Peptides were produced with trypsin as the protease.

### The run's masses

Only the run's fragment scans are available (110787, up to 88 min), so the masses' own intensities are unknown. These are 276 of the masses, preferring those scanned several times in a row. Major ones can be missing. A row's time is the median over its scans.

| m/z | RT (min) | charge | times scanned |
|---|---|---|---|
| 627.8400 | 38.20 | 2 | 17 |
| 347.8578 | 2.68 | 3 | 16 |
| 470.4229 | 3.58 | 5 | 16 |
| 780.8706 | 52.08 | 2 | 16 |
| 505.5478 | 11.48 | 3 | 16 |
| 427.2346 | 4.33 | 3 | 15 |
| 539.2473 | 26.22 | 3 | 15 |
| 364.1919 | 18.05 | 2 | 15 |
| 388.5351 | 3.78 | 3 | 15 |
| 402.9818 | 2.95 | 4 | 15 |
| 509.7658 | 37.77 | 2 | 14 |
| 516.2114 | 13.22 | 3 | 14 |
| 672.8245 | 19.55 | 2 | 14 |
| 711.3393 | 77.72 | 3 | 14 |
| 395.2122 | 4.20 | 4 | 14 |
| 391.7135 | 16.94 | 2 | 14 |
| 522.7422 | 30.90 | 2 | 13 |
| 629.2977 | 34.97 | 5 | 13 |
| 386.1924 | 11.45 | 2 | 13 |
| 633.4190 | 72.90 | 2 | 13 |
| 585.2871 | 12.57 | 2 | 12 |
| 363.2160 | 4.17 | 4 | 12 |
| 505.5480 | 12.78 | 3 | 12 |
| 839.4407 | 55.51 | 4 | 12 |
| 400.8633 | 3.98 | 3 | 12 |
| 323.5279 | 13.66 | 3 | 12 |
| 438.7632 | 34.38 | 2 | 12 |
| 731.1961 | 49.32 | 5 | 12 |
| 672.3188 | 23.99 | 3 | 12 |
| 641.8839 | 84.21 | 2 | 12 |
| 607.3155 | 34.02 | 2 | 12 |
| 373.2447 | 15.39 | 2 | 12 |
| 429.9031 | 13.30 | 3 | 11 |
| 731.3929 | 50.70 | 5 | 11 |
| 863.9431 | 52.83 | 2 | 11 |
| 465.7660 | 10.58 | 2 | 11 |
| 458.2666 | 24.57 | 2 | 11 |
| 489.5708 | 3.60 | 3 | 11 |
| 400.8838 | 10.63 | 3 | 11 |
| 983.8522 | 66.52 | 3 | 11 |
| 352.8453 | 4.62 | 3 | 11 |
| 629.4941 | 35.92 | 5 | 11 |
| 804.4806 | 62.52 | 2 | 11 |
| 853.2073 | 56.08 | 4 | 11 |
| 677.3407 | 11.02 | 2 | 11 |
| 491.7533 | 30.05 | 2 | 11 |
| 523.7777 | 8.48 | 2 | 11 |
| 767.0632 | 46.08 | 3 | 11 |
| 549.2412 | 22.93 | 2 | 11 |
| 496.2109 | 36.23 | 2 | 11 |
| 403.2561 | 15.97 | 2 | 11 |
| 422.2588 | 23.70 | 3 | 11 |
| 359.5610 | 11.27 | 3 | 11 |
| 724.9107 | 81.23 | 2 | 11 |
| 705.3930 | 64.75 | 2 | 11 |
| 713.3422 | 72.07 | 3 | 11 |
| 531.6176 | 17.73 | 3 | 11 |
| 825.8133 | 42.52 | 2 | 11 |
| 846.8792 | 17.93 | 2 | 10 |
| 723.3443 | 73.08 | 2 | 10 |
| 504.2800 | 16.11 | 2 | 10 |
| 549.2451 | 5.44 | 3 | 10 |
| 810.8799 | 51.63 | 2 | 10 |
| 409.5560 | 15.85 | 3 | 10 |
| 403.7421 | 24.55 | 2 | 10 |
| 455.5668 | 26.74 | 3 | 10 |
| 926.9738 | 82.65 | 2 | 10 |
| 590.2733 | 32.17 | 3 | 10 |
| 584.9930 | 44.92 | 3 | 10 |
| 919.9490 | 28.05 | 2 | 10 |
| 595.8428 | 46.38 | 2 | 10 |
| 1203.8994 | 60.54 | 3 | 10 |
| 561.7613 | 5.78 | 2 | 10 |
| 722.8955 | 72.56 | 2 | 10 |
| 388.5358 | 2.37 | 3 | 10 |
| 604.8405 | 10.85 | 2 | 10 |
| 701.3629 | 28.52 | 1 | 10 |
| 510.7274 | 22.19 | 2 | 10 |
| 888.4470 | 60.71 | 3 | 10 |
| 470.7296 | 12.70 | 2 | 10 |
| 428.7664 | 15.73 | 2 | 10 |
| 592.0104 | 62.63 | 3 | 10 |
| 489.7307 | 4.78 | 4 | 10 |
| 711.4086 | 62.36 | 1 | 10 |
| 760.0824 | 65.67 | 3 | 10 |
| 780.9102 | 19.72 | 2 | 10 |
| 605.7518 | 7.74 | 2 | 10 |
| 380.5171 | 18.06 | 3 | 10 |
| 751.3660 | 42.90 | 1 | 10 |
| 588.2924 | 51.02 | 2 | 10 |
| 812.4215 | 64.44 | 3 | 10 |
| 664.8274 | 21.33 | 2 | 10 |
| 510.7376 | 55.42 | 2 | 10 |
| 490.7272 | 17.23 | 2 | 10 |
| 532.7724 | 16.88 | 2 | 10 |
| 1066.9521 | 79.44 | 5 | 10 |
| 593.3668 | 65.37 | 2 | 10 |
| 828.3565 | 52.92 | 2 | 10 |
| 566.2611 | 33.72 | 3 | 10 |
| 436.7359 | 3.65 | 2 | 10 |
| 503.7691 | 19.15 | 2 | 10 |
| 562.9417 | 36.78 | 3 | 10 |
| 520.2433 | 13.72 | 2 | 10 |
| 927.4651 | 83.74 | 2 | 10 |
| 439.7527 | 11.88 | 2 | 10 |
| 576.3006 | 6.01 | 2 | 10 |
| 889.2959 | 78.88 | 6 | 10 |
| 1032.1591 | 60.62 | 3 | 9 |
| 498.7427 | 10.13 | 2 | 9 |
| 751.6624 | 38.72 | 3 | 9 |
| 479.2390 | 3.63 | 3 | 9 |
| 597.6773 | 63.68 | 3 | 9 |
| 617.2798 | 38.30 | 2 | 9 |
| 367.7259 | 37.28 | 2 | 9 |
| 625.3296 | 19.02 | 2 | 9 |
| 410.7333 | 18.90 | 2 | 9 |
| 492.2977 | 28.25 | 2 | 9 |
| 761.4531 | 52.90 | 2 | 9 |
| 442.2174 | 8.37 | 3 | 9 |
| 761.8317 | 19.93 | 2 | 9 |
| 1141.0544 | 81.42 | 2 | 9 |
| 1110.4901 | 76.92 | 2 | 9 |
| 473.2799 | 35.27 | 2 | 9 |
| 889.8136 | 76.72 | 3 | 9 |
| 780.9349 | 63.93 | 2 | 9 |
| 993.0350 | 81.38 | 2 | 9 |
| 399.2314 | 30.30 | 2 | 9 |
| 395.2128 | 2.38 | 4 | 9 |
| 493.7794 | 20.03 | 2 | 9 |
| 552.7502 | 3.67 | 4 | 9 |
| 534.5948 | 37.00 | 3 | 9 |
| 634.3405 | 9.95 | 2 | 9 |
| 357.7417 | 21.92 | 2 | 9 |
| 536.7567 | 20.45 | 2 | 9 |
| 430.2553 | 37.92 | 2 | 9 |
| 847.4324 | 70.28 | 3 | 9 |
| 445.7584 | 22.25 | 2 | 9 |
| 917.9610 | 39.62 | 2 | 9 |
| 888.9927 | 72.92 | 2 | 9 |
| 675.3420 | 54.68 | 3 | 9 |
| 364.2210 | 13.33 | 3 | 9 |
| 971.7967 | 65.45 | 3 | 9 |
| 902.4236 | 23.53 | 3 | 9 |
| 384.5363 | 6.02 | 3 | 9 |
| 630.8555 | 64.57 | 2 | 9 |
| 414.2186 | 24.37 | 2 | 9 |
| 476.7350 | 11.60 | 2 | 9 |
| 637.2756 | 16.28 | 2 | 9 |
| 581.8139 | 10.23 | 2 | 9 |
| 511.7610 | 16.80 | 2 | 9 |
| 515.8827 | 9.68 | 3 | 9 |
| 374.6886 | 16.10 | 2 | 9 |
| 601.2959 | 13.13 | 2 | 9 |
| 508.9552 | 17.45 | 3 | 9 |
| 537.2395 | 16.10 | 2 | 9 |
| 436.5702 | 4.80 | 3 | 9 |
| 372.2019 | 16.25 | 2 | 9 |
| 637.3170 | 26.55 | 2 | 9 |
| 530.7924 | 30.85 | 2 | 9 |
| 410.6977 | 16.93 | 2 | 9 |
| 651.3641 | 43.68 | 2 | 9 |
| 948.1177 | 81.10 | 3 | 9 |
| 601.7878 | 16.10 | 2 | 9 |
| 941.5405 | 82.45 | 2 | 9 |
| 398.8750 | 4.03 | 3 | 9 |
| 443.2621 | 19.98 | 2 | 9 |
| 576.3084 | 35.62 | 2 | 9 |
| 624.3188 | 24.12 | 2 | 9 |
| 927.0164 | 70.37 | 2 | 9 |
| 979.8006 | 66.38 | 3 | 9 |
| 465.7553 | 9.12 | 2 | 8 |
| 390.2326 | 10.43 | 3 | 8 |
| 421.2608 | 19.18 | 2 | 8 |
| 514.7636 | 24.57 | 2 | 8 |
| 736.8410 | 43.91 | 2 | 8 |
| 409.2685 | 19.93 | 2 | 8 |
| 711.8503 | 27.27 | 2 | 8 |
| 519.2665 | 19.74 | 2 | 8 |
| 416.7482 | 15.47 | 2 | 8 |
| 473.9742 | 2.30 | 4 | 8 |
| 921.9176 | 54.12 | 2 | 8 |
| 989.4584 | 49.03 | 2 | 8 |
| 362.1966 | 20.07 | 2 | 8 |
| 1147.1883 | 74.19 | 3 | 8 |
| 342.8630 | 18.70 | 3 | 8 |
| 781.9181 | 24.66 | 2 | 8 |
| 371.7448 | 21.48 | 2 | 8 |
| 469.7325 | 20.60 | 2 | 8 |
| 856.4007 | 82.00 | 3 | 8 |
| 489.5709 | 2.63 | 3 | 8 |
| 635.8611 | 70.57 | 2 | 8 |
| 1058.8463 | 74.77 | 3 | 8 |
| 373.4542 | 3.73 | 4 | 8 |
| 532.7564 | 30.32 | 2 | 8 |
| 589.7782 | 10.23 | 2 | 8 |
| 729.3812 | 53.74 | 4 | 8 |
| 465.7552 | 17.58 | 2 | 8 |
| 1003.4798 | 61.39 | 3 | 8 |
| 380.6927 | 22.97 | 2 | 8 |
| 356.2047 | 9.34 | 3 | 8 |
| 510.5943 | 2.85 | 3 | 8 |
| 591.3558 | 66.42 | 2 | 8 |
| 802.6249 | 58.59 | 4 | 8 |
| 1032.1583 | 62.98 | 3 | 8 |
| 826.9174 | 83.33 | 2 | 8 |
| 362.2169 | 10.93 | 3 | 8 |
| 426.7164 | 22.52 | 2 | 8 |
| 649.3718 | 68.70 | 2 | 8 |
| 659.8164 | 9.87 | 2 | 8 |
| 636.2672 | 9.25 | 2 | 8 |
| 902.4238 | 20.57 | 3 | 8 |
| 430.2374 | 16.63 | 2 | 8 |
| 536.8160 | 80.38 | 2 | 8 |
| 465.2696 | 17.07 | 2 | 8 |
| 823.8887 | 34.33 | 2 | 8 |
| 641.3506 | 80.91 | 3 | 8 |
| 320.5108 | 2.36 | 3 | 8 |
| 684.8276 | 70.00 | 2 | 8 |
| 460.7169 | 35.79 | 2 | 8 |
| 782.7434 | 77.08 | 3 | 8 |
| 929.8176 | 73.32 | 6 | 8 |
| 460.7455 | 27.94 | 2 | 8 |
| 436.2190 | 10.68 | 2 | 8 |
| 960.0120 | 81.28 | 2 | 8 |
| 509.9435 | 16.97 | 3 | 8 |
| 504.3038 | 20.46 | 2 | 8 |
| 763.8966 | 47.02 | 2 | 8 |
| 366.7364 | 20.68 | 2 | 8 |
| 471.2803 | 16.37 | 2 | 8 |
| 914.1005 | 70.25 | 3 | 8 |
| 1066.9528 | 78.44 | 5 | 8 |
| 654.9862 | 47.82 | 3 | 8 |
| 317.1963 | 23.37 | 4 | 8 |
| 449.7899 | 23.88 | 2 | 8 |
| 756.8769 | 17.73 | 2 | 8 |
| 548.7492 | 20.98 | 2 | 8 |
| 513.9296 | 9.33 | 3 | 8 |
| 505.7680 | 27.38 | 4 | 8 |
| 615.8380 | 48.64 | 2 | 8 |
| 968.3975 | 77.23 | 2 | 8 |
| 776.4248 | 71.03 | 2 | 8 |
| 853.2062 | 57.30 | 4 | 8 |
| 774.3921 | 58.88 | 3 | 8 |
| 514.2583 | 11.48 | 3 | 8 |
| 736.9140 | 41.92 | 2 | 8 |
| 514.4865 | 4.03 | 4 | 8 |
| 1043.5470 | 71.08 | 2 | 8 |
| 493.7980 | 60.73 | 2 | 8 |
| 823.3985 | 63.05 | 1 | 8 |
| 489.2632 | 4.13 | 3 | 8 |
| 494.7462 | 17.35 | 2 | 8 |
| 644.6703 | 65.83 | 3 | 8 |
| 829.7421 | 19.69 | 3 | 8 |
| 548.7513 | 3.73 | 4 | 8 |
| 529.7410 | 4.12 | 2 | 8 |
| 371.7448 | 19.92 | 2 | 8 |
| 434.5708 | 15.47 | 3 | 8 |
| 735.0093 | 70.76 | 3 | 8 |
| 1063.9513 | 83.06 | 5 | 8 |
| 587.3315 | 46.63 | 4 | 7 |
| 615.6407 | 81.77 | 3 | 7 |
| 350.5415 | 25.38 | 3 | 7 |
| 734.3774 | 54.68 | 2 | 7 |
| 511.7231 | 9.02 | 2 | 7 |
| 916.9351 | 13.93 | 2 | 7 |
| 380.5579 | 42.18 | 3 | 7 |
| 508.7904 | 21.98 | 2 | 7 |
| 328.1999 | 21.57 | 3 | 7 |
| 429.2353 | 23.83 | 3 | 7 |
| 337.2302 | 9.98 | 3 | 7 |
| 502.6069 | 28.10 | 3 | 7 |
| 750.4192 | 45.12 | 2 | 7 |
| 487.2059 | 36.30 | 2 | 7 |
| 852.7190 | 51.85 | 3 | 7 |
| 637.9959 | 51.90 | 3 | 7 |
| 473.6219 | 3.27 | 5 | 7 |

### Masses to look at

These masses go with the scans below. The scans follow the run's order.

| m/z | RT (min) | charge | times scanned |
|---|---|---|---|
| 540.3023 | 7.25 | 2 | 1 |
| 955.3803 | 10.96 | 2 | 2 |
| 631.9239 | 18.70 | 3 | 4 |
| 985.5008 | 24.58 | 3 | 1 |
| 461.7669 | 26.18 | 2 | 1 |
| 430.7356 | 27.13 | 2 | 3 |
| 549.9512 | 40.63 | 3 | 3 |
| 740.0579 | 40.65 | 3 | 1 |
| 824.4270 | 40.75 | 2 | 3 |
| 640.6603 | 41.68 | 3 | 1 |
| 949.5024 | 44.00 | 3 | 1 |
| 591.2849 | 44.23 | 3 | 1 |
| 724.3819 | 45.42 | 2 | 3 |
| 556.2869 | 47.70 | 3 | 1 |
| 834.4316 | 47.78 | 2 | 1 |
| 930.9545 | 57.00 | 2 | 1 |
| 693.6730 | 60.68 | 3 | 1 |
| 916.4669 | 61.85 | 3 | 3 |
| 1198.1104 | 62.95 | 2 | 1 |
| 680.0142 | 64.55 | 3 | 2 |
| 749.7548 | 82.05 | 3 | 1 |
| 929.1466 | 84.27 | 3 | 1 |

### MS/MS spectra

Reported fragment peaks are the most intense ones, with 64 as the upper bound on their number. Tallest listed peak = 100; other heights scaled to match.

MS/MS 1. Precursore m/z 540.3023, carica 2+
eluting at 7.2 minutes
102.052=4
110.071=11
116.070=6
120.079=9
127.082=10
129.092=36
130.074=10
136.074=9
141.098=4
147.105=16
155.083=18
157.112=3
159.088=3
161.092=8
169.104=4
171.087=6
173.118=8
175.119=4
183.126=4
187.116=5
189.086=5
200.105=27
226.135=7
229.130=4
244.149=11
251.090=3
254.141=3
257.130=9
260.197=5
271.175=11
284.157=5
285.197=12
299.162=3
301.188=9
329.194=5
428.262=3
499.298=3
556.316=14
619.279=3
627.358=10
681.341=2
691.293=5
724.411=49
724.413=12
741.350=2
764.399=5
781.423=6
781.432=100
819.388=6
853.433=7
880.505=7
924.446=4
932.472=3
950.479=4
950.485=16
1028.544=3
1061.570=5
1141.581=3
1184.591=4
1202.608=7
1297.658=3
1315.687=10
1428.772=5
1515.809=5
Fragment assignments: 175.119 is y1 +R, 329.194 is y3 +GP, 428.262 is y4 +V, 499.298 is y5 +A, 556.316 is y6 +G, 627.358 is y7 +A, 724.411 is y8 +P, 781.432 is y9 +G, 880.505 is y10 +V, 200.105 is b3 +AGA, 764.399 is y9-NH3
ID: AGAVGPAGAVGPR 99%

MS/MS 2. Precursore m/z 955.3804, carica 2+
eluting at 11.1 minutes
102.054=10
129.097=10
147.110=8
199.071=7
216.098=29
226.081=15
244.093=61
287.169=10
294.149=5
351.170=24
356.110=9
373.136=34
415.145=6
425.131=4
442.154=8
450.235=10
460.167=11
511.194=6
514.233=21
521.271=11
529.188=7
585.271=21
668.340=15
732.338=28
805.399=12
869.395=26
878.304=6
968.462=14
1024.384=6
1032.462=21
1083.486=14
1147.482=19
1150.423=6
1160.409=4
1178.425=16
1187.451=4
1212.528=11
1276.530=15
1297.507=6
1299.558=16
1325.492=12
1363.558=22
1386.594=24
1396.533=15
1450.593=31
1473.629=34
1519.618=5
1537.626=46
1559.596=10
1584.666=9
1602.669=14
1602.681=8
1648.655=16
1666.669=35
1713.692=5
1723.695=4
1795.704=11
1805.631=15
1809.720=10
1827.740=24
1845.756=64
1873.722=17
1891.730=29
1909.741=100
Fragment assignments: 294.149 is y2 +M[+15.9949]K, 351.170 is y3 +G, 514.233 is y4 +Y, 585.271 is y5 +A, 732.338 is y6 +F, 869.395 is y7 +H, 1032.462 is y8 +Y, 1147.482 is y9 +D, 1276.530 is y10 +E, 1363.558 is y11 +S, 1450.593 is y12 +S, 1537.626 is y13 +S, 1666.669 is y14 +E, 1795.704 is y15 +E, 244.093 is b2 +NE, 373.136 is b3 +E, 460.167 is b4 +S, 878.304 is b8, 1178.425 is b10 +YH, 1325.492 is b11 +F, 1396.533 is b12 +A, 1559.596 is b13 +Y, 287.169 is y3-CH4SO, 450.235 is y4-CH4SO, 521.271 is y5-CH4SO, 668.340 is y6-CH4SO, 805.399 is y7-CH4SO, 968.462 is y8-CH4SO, 1083.486 is y9-CH4SO, 1212.528 is y10-CH4SO, 1299.558 is y11-CH4SO, 1386.594 is y12-CH4SO, 1473.629 is y13-CH4SO, 1519.618 is y13-H2O, 1602.669 is y14-CH4SO, 1648.655 is y14-H2O, 226.081 is b2-H2O, 356.110 is b3-NH3, 442.154 is b4-H2O, 529.188 is b5-H2O, 1160.409 is b10-H2O, 216.098 is a2, 1150.423 is a10, 102.054 is immonium E
ID: NEESSSEDYHFAYGM[+15.9949]K 99%

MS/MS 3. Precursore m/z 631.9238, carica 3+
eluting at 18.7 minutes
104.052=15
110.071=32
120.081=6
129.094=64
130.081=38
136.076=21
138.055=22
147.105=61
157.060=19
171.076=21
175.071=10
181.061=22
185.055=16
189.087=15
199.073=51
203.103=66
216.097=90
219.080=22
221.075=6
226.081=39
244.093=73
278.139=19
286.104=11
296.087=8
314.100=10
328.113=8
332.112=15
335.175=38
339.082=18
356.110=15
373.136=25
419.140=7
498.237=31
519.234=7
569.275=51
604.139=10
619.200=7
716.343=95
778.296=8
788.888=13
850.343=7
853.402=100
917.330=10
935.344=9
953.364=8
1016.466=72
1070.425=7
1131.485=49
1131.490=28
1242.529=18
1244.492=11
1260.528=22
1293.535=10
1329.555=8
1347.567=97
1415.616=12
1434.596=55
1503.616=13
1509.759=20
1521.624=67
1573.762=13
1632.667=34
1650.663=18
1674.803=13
Relative to scan 2, the neutral mass is about 16.00 Da lighter. Shared peaks include that scan's b2 and b3. Shifted by that mass: that scan's y3 to 335.175, y4 to 498.237, y5 to 569.275, y6 to 716.343, y7 to 853.402.
Fragment assignments: 335.175 is y3 +GMK, 498.237 is y4 +Y, 569.275 is y5 +A, 716.343 is y6 +F, 853.402 is y7 +H, 1016.466 is y8 +Y, 1131.490 is y9 +D, 1260.528 is y10 +E, 1347.567 is y11 +S, 1434.596 is y12 +S, 1521.624 is y13 +S, 1650.663 is y14 +E, 244.093 is b2 +NE, 373.136 is b3 +E, 1242.529 is y10-H2O, 1329.555 is y11-H2O, 1503.616 is y13-H2O, 1632.667 is y14-H2O, 226.081 is b2-H2O, 356.110 is b3-NH3, 216.097 is a2, 157.060 is int(SS-H2O), 175.071 is int(SS), 419.140 is int(SSED), 519.234 is int(YHFA), 104.052 is immonium M, 110.071 is immonium H, 120.081 is immonium F, 136.076 is immonium Y
ID: NEESSSEDYHFAYGMK 99%

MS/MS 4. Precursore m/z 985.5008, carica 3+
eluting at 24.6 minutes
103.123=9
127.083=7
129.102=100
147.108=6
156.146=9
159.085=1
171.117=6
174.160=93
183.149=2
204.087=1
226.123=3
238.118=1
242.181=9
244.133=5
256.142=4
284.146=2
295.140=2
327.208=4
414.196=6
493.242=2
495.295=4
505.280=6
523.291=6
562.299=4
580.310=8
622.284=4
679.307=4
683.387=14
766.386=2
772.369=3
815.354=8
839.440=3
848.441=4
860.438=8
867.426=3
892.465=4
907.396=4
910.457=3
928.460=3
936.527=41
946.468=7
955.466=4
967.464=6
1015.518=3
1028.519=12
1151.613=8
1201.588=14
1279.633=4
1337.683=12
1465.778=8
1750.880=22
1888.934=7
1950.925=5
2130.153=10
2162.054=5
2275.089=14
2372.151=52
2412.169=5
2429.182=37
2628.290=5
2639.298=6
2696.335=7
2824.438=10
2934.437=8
Fragment assignments: -
ID: none found

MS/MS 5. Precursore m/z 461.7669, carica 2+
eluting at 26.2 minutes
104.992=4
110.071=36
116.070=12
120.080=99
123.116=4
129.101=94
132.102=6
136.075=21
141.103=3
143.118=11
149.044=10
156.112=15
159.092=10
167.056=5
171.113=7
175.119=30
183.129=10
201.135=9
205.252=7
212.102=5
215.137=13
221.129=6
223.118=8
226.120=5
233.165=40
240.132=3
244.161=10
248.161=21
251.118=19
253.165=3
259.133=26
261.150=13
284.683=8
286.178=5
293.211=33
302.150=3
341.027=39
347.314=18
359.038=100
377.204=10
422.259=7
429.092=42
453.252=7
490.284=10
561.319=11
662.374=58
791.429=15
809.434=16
Fragment assignments: 248.161 is y2 +TK, 377.204 is y3 +E, 490.284 is y4 +L, 561.319 is y5 +A, 662.374 is y6 +T, 809.434 is y7 +F, 129.101 is y1-H2O, 791.429 is y7-H2O, 233.165 is a2, 453.252 is precursor-NH3²⁺, 120.080 is immonium F
ID: LFTALETK 99%

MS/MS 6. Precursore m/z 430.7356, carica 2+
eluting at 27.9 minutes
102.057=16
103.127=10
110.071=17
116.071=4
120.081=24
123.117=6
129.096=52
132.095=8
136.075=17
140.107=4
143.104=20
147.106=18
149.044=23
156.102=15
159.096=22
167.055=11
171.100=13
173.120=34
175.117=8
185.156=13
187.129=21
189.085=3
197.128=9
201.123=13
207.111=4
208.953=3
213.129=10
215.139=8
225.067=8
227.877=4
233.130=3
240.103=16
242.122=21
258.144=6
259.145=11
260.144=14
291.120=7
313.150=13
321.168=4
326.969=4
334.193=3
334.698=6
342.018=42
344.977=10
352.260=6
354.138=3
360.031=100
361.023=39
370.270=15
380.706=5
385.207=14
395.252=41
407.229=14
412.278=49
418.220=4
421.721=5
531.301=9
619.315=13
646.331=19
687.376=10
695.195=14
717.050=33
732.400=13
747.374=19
Fragment assignments: 175.117 is y1 +R, 418.220 is y3 +WG, 531.301 is y4 +I, 646.331 is y5 +D, 747.374 is y6 +T, 215.139 is b2 +IT, 197.128 is b2-H2O, 421.721 is precursor-H2O²⁺
ID: ITDIWGR 85% or none of these 15%

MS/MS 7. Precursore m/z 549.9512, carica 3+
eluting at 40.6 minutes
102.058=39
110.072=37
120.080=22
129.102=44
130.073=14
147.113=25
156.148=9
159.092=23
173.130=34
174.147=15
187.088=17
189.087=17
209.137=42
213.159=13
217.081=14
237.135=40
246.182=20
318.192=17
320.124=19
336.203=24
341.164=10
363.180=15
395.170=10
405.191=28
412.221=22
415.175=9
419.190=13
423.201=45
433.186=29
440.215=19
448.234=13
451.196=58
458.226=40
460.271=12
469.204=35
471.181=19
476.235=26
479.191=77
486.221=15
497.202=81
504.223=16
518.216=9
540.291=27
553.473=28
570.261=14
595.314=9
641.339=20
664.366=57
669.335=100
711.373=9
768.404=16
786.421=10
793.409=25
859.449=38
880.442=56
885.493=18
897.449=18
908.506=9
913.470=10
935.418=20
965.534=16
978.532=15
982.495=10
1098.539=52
Fragment assignments: 147.113 is y1 +K, 246.182 is y2 +V, 173.130 is y3²⁺ +V, 664.366 is y6 +GFD, 793.409 is y7 +E, 880.442 is y8 +S, 237.135 is b2 +HV, 336.203 is b3 +V, 540.291 is b5 +FG, 669.335 is b6 +E, 768.404 is b7 +V, 129.102 is y1-H2O, 318.192 is b3-H2O, 209.137 is a2, 641.339 is a6, 320.124 is int(GFD), 419.190 is int(GFDV), 110.072 is immonium H, 120.080 is immonium F
ID: HVVFGEVSEGFDVVK 99%

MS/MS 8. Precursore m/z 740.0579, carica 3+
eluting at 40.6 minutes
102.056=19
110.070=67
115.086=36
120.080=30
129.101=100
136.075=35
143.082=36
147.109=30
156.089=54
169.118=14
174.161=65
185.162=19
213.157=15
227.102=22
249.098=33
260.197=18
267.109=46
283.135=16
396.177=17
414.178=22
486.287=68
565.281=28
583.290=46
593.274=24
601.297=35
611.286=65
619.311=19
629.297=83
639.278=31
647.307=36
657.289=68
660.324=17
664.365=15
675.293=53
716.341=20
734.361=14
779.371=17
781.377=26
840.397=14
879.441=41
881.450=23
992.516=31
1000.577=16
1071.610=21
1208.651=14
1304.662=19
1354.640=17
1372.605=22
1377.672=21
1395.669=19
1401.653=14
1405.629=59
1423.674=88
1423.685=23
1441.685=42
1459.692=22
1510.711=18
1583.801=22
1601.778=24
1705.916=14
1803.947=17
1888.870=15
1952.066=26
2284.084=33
Fragment assignments: 260.197 is y2 +IK, 486.287 is y4 +PE, 1000.577 is y9, 1071.610 is y10 +A, 1208.651 is y11 +H, 1705.916 is y16, 1952.066 is y18 +FV, 267.109 is b2 +EH, 414.178 is b3 +F, 840.397 is b7, 249.098 is b2-H2O, 565.281 is b10-H2O²⁺, 601.297 is b11-NH3²⁺, 1401.653 is b13-H2O, 1601.778 is b15-H2O, 102.056 is a1, 110.070 is immonium H, 120.080 is immonium F
ID: EHFVNNVVAHASNISIPEIK 90%

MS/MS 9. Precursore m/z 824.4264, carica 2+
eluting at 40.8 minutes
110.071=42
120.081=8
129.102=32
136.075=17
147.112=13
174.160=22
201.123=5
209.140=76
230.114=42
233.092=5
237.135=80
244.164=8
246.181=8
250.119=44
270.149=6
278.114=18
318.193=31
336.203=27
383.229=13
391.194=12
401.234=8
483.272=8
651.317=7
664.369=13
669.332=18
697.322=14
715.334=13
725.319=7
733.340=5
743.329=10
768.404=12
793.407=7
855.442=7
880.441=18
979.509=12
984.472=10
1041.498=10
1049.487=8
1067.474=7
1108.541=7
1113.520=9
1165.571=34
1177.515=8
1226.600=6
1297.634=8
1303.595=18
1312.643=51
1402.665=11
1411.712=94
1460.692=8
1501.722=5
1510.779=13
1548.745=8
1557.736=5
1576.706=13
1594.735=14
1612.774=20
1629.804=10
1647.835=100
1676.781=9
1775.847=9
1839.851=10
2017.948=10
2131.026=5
Same neutral mass as scan 7, in a different charge state and at about the same time. Shared peaks include scan 7's b3, b6, b7, y1, y2, y6, y7 and y8.
Fragment assignments: 147.112 is y1 +K, 246.181 is y2 +V, 664.369 is y6, 793.407 is y7 +E, 880.441 is y8 +S, 979.509 is y9 +V, 1165.571 is y11 +GE, 1312.643 is y12 +F, 1411.712 is y13 +V, 1510.779 is y14 +V, 237.135 is b2 +HV, 336.203 is b3 +V, 483.272 is b4 +F, 669.332 is b6 +GE, 768.404 is b7 +V, 855.442 is b8 +S, 984.472 is b9 +E, 1041.498 is b10 +G, 1303.595 is b12 +FD, 1402.665 is b13 +V, 1501.722 is b14 +V, 129.102 is y1-H2O, 318.193 is b3-H2O, 209.140 is a2, 1647.835 is precursor, 110.071 is immonium H, 120.081 is immonium F
ID: HVVFGEVSEGFDVVK 99%

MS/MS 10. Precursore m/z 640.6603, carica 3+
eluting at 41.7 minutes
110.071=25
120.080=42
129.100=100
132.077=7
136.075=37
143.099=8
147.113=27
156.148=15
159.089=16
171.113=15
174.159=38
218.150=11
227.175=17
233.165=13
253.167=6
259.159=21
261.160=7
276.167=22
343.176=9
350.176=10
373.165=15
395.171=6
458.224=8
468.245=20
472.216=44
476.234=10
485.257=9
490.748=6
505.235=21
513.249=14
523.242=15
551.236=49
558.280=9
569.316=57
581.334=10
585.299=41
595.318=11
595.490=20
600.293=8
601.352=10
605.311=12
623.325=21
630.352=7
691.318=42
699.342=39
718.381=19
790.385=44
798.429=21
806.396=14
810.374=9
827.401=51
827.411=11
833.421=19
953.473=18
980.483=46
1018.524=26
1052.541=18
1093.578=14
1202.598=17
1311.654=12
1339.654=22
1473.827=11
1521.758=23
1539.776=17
Fragment assignments: 147.113 is y1 +K, 218.150 is y2 +A, 468.245 is y4 +SY, 581.334 is y5 +I, 718.381 is y6 +H, 833.421 is y7 +D, 980.483 is y8 +F, 490.748 is y8²⁺, 1093.578 is y9 +I, 343.176 is b3 +RAD, 472.216 is b4 +E, 585.299 is b5 +I, 699.342 is b6 +N, 350.176 is b6²⁺, 827.401 is b7 +Q, 1202.598 is b10 +IFD, 1339.654 is b11 +H, 1539.776 is b13 +IS, 810.374 is b7-NH3, 1521.758 is b13-H2O, 1311.654 is a11, 233.165 is int(IF-CO), 261.160 is int(IF), 513.249 is int(IFDH), 110.071 is immonium H, 120.080 is immonium F, 136.075 is immonium Y
ID: RADEINQIFDHISYAK 99%

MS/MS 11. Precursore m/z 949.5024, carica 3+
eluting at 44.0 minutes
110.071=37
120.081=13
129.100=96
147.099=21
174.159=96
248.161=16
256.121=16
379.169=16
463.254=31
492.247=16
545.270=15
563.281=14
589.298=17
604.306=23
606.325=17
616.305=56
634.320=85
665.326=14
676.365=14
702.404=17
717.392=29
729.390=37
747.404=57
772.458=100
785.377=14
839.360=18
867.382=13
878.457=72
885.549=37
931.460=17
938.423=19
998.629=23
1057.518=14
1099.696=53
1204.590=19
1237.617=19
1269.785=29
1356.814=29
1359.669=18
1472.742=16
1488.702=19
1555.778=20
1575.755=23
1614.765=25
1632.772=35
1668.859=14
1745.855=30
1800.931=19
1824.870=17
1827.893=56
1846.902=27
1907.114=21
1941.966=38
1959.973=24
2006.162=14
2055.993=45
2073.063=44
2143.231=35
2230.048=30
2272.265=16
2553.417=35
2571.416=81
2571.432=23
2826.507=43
Fragment assignments: 248.161 is y2 +TK, 463.254 is y4 +SQ, 772.458 is y7 +PLV, 885.549 is y8 +L, 998.629 is y9 +I, 1269.785 is y12 +GIT, 1356.814 is y13 +S, 1907.114 is y19, 2006.162 is y20 +V, 2143.231 is y21 +H, 2272.265 is y22 +E, 2571.416 is y25 +PTT, 839.360 is b8, 938.423 is b9 +V, 1237.617 is b12 +TVV, 1488.702 is b15 +GGH, 1575.755 is b16 +S, 1632.772 is b17 +G, 1745.855 is b18 +I, 1846.902 is b19 +T, 1959.973 is b20 +I, 2073.063 is b21 +L, 2553.417 is y25-H2O, 1614.765 is b17-H2O, 1941.966 is b20-H2O, 665.326 is int(PTTEHV), 110.071 is immonium H
ID: GTDPTTEHVTVVGGHSGITILPLVSQTK with an M+2 precursor 90%

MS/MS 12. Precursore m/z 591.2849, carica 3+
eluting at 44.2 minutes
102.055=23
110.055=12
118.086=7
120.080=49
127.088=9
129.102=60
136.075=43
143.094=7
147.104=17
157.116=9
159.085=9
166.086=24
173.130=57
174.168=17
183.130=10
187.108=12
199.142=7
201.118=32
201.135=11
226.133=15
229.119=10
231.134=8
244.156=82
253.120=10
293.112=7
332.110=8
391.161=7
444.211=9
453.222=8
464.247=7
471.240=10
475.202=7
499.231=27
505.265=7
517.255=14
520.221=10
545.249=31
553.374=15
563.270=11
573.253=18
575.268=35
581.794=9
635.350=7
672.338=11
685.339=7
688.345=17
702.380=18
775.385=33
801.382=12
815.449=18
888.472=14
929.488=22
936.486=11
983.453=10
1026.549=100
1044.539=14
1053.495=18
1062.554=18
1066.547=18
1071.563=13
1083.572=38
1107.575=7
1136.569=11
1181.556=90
Fragment assignments: 575.268 is y5, 775.385 is y7 +SI, 888.472 is y8 +L, 444.211 is b4, 129.102 is y1-H2O, 173.130 is a2, 332.110 is int(SED), 391.161 is int(ENF), 102.055 is immonium E, 120.080 is immonium F, 136.075 is immonium Y
ID: TVENFYELSISEDPK with an M+1 precursor 80% or none of these 20%

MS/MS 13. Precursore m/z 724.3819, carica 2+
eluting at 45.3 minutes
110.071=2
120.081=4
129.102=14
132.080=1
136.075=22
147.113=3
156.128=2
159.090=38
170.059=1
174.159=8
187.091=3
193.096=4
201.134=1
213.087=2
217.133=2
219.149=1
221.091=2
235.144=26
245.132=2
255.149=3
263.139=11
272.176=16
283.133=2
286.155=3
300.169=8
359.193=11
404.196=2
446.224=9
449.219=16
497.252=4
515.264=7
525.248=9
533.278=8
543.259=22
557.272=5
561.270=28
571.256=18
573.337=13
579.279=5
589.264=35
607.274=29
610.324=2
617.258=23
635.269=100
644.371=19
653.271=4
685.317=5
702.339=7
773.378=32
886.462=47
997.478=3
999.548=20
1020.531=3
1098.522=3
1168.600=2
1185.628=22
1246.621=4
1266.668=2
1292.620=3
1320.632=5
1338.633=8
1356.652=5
Fragment assignments: 147.113 is y1 +K, 359.193 is y3 +PD, 446.224 is y4 +S, 702.339 is y6 +QQ, 773.378 is y7 +A, 886.462 is y8 +L, 999.548 is y9 +I, 1185.628 is y10 +W, 263.139 is b2 +YV, 449.219 is b3 +W, 129.102 is y1-H2O, 685.317 is y6-NH3, 235.144 is a2, 136.075 is immonium Y, 159.090 is immonium W
ID: YVWILAQQSPDK 99%

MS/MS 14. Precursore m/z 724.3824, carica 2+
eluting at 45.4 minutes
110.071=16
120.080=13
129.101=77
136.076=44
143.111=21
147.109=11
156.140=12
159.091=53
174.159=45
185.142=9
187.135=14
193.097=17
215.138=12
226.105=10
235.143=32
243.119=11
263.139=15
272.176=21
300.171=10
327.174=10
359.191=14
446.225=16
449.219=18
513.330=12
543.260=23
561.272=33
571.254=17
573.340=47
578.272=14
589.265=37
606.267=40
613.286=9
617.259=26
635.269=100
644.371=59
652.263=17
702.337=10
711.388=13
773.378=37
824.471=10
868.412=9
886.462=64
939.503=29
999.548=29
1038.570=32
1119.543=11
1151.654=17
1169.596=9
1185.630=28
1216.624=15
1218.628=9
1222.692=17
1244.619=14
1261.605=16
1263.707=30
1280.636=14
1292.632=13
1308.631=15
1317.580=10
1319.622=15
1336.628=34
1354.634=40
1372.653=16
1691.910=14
Same precursor as scan 13 and at about the same time. Shared peaks include that scan's b3, y3, y4, y6, y7, y8, y9 and y10.
Fragment assignments: 359.191 is y3 +PDK, 446.225 is y4 +S, 702.337 is y6 +QQ, 773.378 is y7 +A, 886.462 is y8 +L, 999.548 is y9 +I, 1185.630 is y10 +W, 263.139 is b2 +YV, 449.219 is b3 +W, 129.101 is y1-H2O, 1169.596 is b10-NH3, 235.143 is a2, 136.076 is immonium Y, 159.091 is immonium W
ID: YVWILAQQSPDK 99%

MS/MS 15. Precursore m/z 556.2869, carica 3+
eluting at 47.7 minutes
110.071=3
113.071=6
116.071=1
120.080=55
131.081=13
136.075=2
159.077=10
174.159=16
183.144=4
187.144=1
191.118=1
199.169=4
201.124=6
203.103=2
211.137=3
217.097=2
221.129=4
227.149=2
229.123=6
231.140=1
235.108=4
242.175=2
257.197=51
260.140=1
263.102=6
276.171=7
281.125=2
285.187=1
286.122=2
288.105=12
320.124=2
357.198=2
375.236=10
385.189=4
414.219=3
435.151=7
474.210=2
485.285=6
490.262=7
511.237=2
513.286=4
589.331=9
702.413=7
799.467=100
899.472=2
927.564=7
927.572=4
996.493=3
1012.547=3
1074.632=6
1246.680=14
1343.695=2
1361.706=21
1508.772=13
Fragment assignments: 375.236 is y3 +SIR, 490.262 is y4 +D, 589.331 is y5 +V, 702.413 is y6 +L, 799.467 is y7 +P, 927.564 is y8 +K, 1074.632 is y9 +F, 1246.680 is y11 +GD, 1361.706 is y12 +D, 1508.772 is y13 +F, 159.077 is b2 +GT, 1343.695 is y12-H2O, 131.081 is a2, 201.124 is int(SI), 235.108 is int(FD-CO), 263.102 is int(FD), 276.171 is int(FK), 320.124 is int(FDG), 435.151 is int(FDGD), 120.080 is immonium F
ID: GTFDGDFKPLVDSIR 99%

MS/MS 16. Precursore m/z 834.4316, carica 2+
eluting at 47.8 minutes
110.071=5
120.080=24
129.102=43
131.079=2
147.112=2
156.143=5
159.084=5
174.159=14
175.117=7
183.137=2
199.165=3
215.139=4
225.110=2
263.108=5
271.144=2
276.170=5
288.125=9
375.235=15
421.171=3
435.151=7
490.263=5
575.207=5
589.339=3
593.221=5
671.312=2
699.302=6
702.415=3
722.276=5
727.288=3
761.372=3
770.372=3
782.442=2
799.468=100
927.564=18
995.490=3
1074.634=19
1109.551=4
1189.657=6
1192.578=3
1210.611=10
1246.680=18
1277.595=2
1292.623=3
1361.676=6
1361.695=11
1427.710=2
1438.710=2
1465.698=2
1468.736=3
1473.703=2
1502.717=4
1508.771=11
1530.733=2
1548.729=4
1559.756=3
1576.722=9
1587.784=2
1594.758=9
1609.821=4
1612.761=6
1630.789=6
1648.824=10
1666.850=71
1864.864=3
Fragment assignments: 175.117 is y1 +R, 375.235 is y3 +SI, 490.263 is y4 +D, 702.415 is y6 +LV, 799.468 is y7 +P, 927.564 is y8 +K, 1074.634 is y9 +F, 1189.657 is y10 +D, 1246.680 is y11 +G, 1361.695 is y12 +D, 1508.771 is y13 +F, 1609.821 is y14 +T, 421.171 is b4, 593.221 is b6 +GD, 1292.623 is b12, 782.442 is y7-NH3, 575.207 is b6-H2O, 722.276 is b7-H2O, 131.079 is a2, 1666.850 is precursor, 276.170 is int(FK), 435.151 is int(FDGD), 120.080 is immonium F
ID: GTFDGDFKPLVDSIR with an M+1 precursor 99%

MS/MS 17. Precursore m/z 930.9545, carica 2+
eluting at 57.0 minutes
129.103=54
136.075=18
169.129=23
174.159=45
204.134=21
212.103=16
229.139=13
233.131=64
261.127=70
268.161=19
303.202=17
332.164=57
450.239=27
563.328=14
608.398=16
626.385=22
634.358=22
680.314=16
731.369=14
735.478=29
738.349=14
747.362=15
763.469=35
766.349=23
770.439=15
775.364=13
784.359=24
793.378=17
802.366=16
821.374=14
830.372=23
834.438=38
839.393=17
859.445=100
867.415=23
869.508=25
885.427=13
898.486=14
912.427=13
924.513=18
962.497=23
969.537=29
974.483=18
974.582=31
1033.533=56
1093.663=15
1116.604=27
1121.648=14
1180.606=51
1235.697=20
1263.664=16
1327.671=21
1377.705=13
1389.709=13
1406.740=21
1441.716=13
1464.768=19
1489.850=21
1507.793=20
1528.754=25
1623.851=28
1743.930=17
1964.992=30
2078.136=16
Fragment assignments: 204.134 is y2 +GK, 303.202 is y3 +V, 834.438 is y8, 962.497 is y9 +Q, 1033.533 is y10 +A, 1180.606 is y11 +F, 1327.671 is y12 +F, 1441.716 is y13 +N, 1528.754 is y14 +S, 261.127 is b2 +M[+15.9949]L, 332.164 is b3 +A, 680.314 is b6 +SNF, 129.103 is y1-H2O, 233.131 is a2
ID: M[+15.9949]LASNFFAQSEALMVGK with an M+1 precursor 99%

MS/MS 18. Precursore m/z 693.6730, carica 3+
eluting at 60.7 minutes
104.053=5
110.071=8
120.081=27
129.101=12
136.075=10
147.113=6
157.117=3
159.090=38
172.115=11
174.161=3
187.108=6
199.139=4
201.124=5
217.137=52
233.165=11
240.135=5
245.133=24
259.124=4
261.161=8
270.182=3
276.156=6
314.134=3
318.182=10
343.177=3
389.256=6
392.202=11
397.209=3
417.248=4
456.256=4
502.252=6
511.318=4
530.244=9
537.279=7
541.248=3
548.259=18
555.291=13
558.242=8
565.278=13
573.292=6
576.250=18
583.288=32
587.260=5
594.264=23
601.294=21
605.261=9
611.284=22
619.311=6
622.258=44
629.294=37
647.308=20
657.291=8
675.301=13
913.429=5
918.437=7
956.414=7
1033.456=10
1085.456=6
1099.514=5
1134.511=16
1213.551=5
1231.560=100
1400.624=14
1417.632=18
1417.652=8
Fragment assignments: -
ID: unassigned

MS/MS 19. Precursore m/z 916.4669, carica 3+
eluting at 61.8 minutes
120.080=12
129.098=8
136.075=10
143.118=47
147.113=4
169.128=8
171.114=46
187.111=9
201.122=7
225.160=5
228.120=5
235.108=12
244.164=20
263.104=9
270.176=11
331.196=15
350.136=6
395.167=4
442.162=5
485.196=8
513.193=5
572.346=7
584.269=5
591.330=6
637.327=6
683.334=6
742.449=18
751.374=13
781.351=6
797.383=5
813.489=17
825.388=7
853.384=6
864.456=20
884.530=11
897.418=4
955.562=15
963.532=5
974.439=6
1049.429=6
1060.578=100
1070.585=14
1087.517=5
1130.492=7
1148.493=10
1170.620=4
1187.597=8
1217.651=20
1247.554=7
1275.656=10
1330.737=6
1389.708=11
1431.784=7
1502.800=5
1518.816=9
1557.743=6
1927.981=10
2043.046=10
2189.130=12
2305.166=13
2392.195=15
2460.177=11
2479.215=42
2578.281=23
Fragment assignments: 147.113 is y1 +K, 244.164 is y2 +P, 331.196 is y3 +S, 572.346 is y5 +QL, 742.449 is y7 +GI, 813.489 is y8 +A, 884.530 is y9 +A, 955.562 is y10 +A, 1070.585 is y11 +D, 1217.651 is y12 +F, 1330.737 is y13 +I, 1431.784 is y14 +T, 1518.816 is y15 +S, 2189.130 is y21, 171.114 is b2 +AV, 270.176 is b3 +V, 1187.597 is y23-NH3²⁺, 2460.177 is y24-H2O, 143.118 is a2, 350.136 is int(SDF), 120.080 is immonium F
ID: AVVSSDFLGDTHSTIFDAAAGIQLSPK 99%

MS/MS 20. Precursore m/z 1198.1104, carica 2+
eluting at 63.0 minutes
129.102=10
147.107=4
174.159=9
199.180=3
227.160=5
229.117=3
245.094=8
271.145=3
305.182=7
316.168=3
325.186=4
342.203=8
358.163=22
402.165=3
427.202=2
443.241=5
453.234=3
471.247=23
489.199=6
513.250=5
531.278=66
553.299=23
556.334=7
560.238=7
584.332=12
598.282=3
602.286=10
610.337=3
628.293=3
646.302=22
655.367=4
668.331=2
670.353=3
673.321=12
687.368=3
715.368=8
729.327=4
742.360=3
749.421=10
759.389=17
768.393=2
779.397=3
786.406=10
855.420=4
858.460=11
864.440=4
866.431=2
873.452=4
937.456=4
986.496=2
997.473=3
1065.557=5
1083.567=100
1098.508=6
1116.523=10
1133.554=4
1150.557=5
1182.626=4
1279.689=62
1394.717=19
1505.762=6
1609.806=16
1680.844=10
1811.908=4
Fragment assignments: 305.182 is y3 +SAK, 531.278 is y5 +PE, 646.302 is y6 +D, 759.389 is y7 +L, 858.460 is y8 +V, 1083.567 is y10 +PQ, 1279.689 is y12 +PV, 1394.717 is y13 +D, 1609.806 is y15 +SQ, 1680.844 is y16 +A, 342.203 is b3 +LLD, 471.247 is b4 +E, 584.332 is b5 +L, 715.368 is b6 +M, 786.406 is b7 +A, 1116.523 is b10 +SQD, 129.102 is y1-H2O, 628.293 is y6-H2O, 742.360 is y7-NH3, 1065.557 is y10-H2O, 1505.762 is y14-NH3, 453.234 is b4-H2O, 768.393 is b7-H2O, 1098.508 is b10-H2O, 199.180 is a2, 556.334 is a5, 229.117 is int(LD), 316.168 is int(LMA), 325.186 is int(VPQ), 358.163 is int(LDE), 402.165 is int(ASQD), 489.199 is int(DELM), 553.299 is int(PQVLD)
ID: LLDELMASQDPVPQVLDPESAK 99%

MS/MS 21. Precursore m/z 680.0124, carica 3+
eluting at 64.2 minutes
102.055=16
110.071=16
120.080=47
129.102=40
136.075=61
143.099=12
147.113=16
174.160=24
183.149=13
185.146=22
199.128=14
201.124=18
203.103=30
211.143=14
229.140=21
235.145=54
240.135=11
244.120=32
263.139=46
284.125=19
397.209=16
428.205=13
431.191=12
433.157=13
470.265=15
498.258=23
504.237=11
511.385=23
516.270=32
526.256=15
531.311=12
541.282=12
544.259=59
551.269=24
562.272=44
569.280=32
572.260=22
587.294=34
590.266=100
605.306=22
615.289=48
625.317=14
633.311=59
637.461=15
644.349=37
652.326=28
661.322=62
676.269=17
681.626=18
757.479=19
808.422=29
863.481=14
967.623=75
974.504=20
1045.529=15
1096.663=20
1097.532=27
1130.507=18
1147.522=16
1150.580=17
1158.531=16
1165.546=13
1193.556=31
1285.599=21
Fragment assignments: 147.113 is y1 +K, 625.317 is y5, 201.124 is b2 +SL, 516.270 is b5 +ISD, 587.294 is b6 +A, 129.102 is y1-H2O, 498.258 is b5-H2O, 102.055 is immonium E, 136.075 is immonium Y
ID: SLISDAEN[+0.9840]GTLPLTYSDIK 50% or none of these 50%

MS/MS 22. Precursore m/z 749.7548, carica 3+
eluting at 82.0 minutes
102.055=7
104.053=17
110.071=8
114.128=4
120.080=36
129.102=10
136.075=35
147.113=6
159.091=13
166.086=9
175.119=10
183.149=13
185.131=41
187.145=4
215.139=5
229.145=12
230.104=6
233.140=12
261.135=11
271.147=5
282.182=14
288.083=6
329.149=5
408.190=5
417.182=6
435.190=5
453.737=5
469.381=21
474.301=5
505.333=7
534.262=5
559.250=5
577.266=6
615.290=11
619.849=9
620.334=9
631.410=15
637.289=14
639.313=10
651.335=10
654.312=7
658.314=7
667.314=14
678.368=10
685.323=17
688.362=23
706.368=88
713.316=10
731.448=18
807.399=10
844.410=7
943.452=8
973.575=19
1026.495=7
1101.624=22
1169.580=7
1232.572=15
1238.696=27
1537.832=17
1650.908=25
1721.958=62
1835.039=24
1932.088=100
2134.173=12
Fragment assignments: 175.119 is y1 +R, 474.301 is y4 +SVL, 731.448 is y7 +GSL, 973.575 is y9 +IE, 1101.624 is y10 +Q, 1238.696 is y11 +H, 619.849 is y11²⁺, 1537.832 is y14 +EGL, 1650.908 is y15 +I, 1721.958 is y16 +A, 1835.039 is y17 +L, 1932.088 is y18 +P, 2134.173 is y20 +AM, 185.131 is b2 +IA, 229.145 is y4-NH3²⁺, 282.182 is int(PLA), 102.055 is immonium E, 104.053 is immonium M, 110.071 is immonium H
ID: IAMPLAIEGLHQIEGSLSVLR 99%

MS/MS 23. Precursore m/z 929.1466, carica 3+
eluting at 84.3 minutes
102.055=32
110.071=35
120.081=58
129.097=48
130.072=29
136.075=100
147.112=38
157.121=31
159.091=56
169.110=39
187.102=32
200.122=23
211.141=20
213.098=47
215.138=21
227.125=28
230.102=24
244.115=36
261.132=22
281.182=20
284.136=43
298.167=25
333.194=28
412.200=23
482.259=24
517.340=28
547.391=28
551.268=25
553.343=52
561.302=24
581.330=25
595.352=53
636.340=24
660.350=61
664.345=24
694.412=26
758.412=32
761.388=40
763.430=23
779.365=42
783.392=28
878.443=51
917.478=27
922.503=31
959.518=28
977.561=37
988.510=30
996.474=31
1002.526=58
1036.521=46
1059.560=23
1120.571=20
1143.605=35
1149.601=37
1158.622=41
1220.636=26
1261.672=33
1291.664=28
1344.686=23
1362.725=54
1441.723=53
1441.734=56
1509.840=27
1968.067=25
Fragment assignments: 147.112 is y1 +K, 333.194 is y2 +W, 561.302 is y4 +DI, 1002.526 is y8, 581.330 is b6, 694.412 is b7 +L, 1158.622 is b11, 1344.686 is b13 +GE, 1441.734 is b14 +P, 763.430 is b8-H2O, 977.561 is b10-H2O, 482.259 is int(PEAAL), 102.055 is immonium E, 136.075 is immonium Y, 159.091 is immonium W
ID: VPEAALLSLTYGEPDAGVNEVVDIWK 90%

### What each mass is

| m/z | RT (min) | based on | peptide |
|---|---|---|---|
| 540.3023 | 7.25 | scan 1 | AGAVGPAGAVGPR |
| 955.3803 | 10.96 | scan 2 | NEESSSEDYHFAYGM[+15.9949]K |
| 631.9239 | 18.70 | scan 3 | NEESSSEDYHFAYGMK |
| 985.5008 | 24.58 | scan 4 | unknown |
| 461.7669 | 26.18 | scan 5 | LFTALETK |
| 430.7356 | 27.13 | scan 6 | ITDIWGR |
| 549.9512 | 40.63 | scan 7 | HVVFGEVSEGFDVVK |
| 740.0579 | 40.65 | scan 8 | EHFVNNVVAHASNISIPEIK |
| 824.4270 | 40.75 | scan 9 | HVVFGEVSEGFDVVK |
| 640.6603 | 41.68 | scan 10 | RADEINQIFDHISYAK |
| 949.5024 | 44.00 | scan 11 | GTDPTTEHVTVVGGHSGITILPLVSQTK with an M+2 precursor |
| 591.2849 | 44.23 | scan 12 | TVENFYELSISEDPK with an M+1 precursor (uncertain) |
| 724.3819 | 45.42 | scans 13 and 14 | YVWILAQQSPDK |
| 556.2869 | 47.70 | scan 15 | GTFDGDFKPLVDSIR |
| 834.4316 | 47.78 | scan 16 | GTFDGDFKPLVDSIR with an M+1 precursor |
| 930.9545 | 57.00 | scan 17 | M[+15.9949]LASNFFAQSEALMVGK with an M+1 precursor |
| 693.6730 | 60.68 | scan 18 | unknown |
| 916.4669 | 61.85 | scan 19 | AVVSSDFLGDTHSTIFDAAAGIQLSPK |
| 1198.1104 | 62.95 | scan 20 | LLDELMASQDPVPQVLDPESAK |
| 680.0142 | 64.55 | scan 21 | SLISDAEN[+0.9840]GTLPLTYSDIK (uncertain) |
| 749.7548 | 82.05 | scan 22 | IAMPLAIEGLHQIEGSLSVLR |
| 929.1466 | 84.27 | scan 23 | VPEAALLSLTYGEPDAGVNEVVDIWK |